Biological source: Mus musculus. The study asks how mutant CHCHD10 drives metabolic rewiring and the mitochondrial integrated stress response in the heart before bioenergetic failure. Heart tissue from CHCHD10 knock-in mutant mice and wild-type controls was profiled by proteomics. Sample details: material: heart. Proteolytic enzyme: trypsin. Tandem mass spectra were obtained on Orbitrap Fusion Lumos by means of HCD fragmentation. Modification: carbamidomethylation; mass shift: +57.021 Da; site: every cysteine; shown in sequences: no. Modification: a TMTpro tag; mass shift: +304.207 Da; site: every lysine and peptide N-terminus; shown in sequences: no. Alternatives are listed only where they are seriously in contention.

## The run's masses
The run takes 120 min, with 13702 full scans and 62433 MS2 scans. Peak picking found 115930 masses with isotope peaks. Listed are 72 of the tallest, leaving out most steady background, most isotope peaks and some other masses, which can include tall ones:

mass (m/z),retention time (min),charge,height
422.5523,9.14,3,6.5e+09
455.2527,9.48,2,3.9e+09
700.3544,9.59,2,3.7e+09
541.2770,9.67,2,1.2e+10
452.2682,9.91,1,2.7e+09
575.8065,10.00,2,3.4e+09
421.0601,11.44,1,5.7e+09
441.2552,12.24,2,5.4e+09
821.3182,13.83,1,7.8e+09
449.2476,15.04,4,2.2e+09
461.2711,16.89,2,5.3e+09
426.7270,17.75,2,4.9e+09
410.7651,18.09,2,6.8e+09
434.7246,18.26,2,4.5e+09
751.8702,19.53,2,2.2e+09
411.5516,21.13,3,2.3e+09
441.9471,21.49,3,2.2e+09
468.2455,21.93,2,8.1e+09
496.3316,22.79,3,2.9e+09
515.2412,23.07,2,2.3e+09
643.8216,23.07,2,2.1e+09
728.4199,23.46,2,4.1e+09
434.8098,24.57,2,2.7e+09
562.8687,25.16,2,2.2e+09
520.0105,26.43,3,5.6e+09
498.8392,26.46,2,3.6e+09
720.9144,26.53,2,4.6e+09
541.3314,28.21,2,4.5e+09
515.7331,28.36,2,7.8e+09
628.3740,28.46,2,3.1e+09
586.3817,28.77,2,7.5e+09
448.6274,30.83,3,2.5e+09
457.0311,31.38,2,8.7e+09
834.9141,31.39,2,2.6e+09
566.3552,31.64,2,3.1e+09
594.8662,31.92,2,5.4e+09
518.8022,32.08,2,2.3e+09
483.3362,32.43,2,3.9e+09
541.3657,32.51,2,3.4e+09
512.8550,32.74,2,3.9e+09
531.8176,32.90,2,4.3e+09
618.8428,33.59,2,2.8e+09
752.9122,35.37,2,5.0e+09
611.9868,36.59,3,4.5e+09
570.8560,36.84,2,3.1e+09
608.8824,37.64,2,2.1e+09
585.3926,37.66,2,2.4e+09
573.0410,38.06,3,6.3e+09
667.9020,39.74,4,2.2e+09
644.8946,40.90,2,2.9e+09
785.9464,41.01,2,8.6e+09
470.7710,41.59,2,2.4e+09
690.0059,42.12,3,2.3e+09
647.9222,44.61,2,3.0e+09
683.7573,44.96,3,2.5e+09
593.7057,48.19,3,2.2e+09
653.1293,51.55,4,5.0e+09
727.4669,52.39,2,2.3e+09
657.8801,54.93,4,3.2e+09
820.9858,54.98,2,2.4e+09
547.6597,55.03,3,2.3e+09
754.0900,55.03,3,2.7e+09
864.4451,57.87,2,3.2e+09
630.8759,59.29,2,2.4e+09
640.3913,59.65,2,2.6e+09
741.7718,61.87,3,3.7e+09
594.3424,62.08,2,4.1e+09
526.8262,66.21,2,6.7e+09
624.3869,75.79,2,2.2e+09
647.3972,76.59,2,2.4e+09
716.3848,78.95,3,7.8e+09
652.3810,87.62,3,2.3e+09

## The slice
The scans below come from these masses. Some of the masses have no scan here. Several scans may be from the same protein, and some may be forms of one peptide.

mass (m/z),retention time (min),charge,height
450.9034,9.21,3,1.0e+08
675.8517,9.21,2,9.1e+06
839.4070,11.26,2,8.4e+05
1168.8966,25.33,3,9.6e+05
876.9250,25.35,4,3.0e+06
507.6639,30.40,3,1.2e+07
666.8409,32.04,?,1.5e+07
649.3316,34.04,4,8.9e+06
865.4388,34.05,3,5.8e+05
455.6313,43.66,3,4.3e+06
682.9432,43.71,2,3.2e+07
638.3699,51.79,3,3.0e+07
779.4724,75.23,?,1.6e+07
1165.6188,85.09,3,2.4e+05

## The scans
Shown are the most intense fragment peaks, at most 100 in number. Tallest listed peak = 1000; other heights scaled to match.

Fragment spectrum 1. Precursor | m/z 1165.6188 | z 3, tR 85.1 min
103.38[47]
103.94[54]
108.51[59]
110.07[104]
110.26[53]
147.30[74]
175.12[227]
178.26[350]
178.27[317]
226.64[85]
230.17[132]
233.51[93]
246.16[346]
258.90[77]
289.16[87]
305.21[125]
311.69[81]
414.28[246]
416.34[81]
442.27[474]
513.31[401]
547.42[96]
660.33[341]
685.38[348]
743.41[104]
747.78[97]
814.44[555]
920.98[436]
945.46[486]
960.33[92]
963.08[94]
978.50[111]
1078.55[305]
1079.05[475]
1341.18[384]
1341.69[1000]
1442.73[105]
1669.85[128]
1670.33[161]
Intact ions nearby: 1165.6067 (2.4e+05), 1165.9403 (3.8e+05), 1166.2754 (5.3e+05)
Call: HAVSDPSILDSLDLNEDEREVLINNINR, 90%
Peaks accounted for:
110.07  imm(H)
175.12  y1
289.16  y2
305.21  cleaved tag
414.28  a1
442.27  b1
513.31  b2
685.38  y11(2+)
743.41  y6
814.44  b5
920.98  y15(2+)
978.50  y16(2+)
1078.55  y18(2+)
1079.05  y18(2+) 13C
1341.18  y23(2+)
1341.69  y23(2+) 13C

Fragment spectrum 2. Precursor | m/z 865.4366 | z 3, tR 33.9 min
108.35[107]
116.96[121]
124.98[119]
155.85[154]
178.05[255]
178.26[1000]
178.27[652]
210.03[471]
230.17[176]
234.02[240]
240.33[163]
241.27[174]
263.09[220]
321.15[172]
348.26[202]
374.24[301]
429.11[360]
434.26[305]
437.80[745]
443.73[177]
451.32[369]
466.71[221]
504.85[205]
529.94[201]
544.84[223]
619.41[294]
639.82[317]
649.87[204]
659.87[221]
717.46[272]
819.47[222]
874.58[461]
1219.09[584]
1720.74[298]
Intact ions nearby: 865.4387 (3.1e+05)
Call: EAENFHEDDDVDVRPAK, 90%
Peaks accounted for:
434.26  b1
437.80  y5(2+)
451.32  y1
544.84  y7(2+)
619.41  y3
659.87  y9(2+)
874.58  y5
1720.74  b12

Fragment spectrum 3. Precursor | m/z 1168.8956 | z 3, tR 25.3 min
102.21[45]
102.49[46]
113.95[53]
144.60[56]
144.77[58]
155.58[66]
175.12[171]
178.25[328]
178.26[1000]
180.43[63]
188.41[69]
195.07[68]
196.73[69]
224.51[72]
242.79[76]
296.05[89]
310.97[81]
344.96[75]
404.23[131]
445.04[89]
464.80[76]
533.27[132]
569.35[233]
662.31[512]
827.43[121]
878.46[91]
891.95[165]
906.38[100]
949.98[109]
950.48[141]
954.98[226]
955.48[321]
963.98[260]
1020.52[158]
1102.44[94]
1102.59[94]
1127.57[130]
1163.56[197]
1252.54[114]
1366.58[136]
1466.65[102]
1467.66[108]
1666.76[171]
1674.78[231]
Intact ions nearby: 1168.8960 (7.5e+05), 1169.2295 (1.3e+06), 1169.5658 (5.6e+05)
Call: KREDEEEEEGSIVNGSTTEDEEQTR, 99%
Peaks accounted for:
175.12  y1
404.23  y3
533.27  y4
569.35  b4(2+)
662.31  y5
827.43  b8(2+)
891.95  b9(2+)
906.38  y7
954.98  b11-18(2+)
955.48  b11-17(2+)
963.98  b11(2+)
1020.52  b12(2+)
1252.54  y11
1366.58  y12

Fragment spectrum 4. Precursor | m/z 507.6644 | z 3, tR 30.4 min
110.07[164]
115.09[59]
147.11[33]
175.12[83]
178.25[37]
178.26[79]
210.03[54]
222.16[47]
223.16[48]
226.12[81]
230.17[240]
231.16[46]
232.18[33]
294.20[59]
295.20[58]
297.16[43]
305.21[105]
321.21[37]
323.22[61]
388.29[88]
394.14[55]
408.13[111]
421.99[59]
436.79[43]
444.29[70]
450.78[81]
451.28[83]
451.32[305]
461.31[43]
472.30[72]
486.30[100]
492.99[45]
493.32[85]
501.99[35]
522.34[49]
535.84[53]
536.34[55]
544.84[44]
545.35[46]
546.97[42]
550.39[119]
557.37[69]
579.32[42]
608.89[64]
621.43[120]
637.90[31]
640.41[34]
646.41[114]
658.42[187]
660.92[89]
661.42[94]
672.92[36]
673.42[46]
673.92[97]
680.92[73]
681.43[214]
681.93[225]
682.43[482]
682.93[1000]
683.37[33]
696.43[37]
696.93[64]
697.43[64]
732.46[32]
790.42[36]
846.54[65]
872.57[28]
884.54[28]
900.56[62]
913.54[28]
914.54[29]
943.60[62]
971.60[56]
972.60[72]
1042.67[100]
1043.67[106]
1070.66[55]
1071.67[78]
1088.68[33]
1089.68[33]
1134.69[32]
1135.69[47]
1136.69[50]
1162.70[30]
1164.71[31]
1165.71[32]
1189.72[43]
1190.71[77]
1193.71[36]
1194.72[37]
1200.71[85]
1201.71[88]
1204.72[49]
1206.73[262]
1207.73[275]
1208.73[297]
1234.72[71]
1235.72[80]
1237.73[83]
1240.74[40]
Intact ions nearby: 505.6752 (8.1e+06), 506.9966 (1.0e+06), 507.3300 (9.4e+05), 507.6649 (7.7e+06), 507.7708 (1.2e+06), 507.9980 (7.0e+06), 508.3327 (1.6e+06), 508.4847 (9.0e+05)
Call: RLTPQAVK, 99%
Peaks accounted for:
231.16  b1(2+)
305.21  cleaved tag
450.78  b5(2+)
451.28  b5(2+) 13C
451.32  y1
461.31  b1
486.30  b6(2+)
501.99  precursor-17(3+)
535.84  b7(2+)
536.34  b7(2+) 13C
550.39  y2
557.37  b2-17
621.43  y3
658.42  b3-17
732.46  y4-17
846.54  y5
872.57  a5
900.56  b5
943.60  a6
971.60  b6
1042.67  a7
1043.67  a7 13C
1070.66  b7

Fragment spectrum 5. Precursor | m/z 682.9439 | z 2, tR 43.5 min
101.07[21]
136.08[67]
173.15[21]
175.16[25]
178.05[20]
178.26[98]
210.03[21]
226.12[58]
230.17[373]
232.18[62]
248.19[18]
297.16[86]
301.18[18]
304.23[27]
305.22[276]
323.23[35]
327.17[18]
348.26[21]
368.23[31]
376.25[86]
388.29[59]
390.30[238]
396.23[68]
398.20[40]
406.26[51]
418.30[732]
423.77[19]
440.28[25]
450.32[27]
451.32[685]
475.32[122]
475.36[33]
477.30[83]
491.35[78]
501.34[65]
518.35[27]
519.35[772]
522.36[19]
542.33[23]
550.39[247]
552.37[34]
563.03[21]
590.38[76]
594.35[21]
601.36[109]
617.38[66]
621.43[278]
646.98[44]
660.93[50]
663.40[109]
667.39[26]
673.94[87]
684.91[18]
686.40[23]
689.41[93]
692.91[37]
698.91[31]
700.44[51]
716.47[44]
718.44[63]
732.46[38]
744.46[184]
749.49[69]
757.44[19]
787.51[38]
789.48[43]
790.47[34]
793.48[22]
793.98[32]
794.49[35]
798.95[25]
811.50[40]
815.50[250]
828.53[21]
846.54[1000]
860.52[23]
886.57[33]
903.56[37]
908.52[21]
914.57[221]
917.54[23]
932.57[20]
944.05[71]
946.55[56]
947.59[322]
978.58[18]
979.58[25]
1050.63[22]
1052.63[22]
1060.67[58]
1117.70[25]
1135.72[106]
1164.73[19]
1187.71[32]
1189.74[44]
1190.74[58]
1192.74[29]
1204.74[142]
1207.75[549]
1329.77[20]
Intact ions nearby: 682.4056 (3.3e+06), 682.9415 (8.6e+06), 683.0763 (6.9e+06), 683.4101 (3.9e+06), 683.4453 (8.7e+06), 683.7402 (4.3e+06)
Against scan 4, the neutral mass is about 156.10 Da lighter. Shared peaks include scan 4's y1, y2, y3 and y5. Shifted by that mass: scan 4's b5 to 744.46 (b4 here), b6 to 815.50 (b5 here), b7 to 914.57 (b6 here).
Call: LTPQAVK, 99%
Peaks accounted for:
101.07  imm(Q)
226.12  int. PQ
297.16  int. PQA
305.22  cleaved tag
327.17  int. TPQ
390.30  a1
396.23  int. PQAV
398.20  int. TPQA
418.30  b1
423.77  y5(2+)
451.32  y1
491.35  a2
501.34  b2-18
519.35  b2
550.39  y2
621.43  y3
673.94  precursor-18(2+)
716.47  a4
732.46  y4-17
744.46  b4
749.49  y4
815.50  b5
846.54  y5
886.57  a6
914.57  b6
947.59  y6

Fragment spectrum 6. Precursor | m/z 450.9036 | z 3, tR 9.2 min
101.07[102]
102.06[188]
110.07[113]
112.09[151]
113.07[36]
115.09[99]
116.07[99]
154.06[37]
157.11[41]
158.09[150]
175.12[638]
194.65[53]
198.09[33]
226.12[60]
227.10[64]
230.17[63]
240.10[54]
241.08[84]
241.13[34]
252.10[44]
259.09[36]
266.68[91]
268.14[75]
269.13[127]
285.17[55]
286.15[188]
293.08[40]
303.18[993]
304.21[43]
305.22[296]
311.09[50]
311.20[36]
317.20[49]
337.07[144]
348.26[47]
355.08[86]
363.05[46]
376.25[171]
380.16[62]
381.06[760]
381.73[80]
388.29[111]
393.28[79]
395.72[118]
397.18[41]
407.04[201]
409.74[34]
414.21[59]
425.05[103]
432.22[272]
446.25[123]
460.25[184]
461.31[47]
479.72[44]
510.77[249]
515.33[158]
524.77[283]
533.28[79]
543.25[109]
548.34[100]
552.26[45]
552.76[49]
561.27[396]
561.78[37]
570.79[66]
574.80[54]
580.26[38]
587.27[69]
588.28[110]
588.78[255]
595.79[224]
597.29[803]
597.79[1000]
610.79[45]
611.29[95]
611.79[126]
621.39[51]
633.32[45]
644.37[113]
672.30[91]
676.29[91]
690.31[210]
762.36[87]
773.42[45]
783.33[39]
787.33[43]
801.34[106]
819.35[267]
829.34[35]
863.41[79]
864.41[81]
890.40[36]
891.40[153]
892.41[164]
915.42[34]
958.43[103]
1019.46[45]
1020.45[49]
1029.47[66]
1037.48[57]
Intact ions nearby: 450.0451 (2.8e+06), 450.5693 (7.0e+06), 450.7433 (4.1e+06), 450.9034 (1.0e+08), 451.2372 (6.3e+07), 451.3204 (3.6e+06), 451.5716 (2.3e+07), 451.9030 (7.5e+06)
Call: AREEEEQR, 99%
Peaks accounted for:
101.07  imm(Q)
102.06  imm(E)
112.09  imm(R-17)
157.11  y1-18
158.09  y1-17
175.12  y1
266.68  b2(2+)
285.17  y2-18
286.15  y2-17
303.18  y2
305.22  cleaved tag
348.26  a1
376.25  b1
395.72  b4(2+)
414.21  y3-18
432.22  y3
460.25  b5(2+)
479.72  y7-17(2+)
515.33  b2-17
524.77  b6(2+)
543.25  y4-18
561.27  y4
644.37  b3-17
672.30  y5-18
690.31  y5
773.42  b4-17
801.34  y6-18
819.35  y6
958.43  y7-17

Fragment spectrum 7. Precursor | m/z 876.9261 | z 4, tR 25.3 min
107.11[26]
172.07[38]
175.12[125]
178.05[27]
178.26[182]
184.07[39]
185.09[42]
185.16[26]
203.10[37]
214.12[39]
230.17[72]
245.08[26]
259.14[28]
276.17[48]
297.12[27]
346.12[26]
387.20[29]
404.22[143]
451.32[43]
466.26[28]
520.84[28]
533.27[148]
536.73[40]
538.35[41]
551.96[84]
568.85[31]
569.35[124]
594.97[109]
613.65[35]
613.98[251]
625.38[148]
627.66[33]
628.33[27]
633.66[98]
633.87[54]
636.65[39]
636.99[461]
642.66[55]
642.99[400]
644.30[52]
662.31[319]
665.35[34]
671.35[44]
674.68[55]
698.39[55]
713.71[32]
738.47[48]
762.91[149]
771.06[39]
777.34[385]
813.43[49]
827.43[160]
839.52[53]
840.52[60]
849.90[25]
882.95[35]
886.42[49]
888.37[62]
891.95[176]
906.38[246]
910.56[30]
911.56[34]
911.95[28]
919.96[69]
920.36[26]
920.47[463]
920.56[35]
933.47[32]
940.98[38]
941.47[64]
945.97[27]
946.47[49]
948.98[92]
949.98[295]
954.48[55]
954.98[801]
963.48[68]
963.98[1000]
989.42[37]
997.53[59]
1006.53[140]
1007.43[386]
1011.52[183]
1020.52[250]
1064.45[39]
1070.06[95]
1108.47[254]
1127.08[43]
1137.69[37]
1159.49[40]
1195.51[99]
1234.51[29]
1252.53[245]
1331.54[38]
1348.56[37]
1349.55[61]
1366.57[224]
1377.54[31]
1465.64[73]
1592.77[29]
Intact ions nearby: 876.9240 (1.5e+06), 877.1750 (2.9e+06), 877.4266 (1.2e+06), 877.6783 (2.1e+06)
The same neutral mass as scan 3, at another charge and at about the same time. Recurring here: that scan's b12(2+), y1, y3, y4, y5, y7, y11 and y12.
Call: KREDEEEEEGSIVNGSTTEDEEQTR, 99%
Peaks accounted for:
172.07  int. NG
175.12  y1
185.09  int. TT-18
203.10  int. TT
214.12  int. VN
245.08  int. ED
259.14  y2-17
276.17  y2
346.12  int. TED
387.20  y3-17
404.22  y3
533.27  y4
551.96  b8(3+)
569.35  b4(2+)
594.97  b9(3+)
613.98  b10(3+)
633.87  b5(2+)
642.99  b11(3+)
644.30  y5-18
662.31  y5
698.39  b6(2+)
713.71  b13(3+)
762.91  b7(2+)
777.34  y6
827.43  b8(2+)
882.95  b9-18(2+)
888.37  y7-18
891.95  b9(2+)
906.38  y7
911.95  b10-17(2+)
920.47  b10(2+)
954.98  b11-18(2+)
963.98  b11(2+)
989.42  y8-18
1007.43  y8
1011.52  b12-18(2+)
1020.52  b12(2+)
1070.06  b13(2+)
1108.47  y9
1127.08  b14(2+)
1137.69  b4
1195.51  y10
1234.51  y11-18
1252.53  y11
1348.56  y12-18
1349.55  y12-17
1366.57  y12
1465.64  y13

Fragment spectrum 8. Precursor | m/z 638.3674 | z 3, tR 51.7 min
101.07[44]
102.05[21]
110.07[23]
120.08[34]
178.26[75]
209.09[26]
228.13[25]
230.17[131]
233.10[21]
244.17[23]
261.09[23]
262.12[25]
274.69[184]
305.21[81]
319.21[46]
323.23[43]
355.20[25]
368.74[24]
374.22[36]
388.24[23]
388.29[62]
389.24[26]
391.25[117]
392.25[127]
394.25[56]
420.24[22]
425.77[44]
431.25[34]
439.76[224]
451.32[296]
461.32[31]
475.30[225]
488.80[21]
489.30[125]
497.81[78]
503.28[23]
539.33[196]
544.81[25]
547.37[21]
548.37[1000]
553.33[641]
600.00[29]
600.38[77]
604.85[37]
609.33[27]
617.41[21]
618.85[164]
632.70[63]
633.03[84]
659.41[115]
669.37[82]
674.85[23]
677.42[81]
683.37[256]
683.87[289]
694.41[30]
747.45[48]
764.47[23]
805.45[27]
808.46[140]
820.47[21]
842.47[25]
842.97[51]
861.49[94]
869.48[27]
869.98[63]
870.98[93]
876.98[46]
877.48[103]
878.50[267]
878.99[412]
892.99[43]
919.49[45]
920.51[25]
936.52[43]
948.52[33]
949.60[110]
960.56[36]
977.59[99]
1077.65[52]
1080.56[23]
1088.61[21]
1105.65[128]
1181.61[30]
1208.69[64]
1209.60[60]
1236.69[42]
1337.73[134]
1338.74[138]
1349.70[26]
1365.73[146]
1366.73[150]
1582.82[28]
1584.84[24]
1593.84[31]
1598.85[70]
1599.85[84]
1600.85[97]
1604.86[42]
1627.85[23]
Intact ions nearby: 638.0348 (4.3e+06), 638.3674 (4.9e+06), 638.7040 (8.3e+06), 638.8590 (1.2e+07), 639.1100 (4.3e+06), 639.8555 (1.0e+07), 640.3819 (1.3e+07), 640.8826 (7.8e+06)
Call: RGVFNVQMEPK, 99%
Peaks accounted for:
101.07  imm(Q)
102.05  imm(E)
120.08  imm(F)
228.13  int. VQ
233.10  int. ME-28
261.09  int. ME
262.12  int. FN
274.69  y2(2+)
305.21  cleaved tag
431.25  b5-17(2+)
439.76  b5(2+)
451.32  y1
461.32  b1
489.30  b6(2+)
544.81  b7-17(2+)
548.37  y2
553.33  b7(2+)
600.38  b3-17
617.41  b3
618.85  b8(2+)
632.70  precursor-17(3+)
633.03  precursor-17(3+) 13C
659.41  y3-18
674.85  b9-17(2+)
677.42  y3
683.37  b9(2+)
683.87  b9(2+) 13C
747.45  b4-17
764.47  b4
808.46  y4
861.49  b5-17
919.49  y5-17
936.52  y5
960.56  b6-17
977.59  b6
1077.65  a7
1088.61  b7-17
1105.65  b7
1208.69  a8
1236.69  b8
1337.73  a9
1338.74  a9 13C
1365.73  b9
1366.73  b9 13C

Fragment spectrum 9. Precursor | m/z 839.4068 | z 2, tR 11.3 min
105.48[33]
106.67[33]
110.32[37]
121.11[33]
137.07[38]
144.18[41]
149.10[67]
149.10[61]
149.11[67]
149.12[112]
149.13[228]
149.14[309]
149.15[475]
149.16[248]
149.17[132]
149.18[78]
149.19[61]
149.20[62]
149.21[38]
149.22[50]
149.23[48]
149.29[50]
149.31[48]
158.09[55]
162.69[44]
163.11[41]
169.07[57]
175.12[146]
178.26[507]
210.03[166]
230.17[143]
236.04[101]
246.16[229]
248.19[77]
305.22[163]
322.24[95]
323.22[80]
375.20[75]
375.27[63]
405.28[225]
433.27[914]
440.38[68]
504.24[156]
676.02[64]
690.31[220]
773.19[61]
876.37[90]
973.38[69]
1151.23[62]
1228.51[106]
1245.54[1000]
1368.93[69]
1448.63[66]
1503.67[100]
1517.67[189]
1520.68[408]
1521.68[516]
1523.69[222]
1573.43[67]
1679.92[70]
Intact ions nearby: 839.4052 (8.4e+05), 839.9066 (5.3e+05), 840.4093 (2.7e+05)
Call: QPGTNGEGEEEAR, 99%
Peaks accounted for:
158.09  y1-17
175.12  y1
246.16  y2
305.22  cleaved tag
375.20  y3
405.28  a1
433.27  b1
504.24  y4
690.31  y6
876.37  y8
973.38  y9-17
1228.51  y12-17
1245.54  y12

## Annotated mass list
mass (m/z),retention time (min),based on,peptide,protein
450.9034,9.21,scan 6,AREEEEQR,Nexn
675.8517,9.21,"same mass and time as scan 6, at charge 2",AREEEEQR,Nexn
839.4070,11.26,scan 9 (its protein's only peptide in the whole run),QPGTNGEGEEEAR,Ankfy1 (rests on one peptide)
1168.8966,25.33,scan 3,KREDEEEEEGSIVNGSTTEDEEQTR,Nexn
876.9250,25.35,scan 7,KREDEEEEEGSIVNGSTTEDEEQTR,Nexn
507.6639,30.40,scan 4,RLTPQAVK,Eif2s1
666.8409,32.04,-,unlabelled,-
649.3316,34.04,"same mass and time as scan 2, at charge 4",EAENFHEDDDVDVRPAK,Nexn
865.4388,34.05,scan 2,EAENFHEDDDVDVRPAK,Nexn
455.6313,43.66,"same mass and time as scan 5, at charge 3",LTPQAVK,Eif2s1
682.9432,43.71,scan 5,LTPQAVK,Eif2s1
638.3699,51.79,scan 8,RGVFNVQMEPK,Eif2s1
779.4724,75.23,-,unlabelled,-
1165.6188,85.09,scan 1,HAVSDPSILDSLDLNEDEREVLINNINR,Eif2s1

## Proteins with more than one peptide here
- Scans 1, 4, 5 and 8: 4 peptides of Eukaryotic translation initiation factor 2 subunit 1 (Eif2s1, Q6ZWX6). These scans cover residues 155-190 and 266-276 of its 315 residues.
- Scans 2, 3, 6 and 7: 3 peptides of Nexilin (Nexn, Q7TPW1). These scans cover residues 416-432, 454-461 and 485-509 of its 607 residues.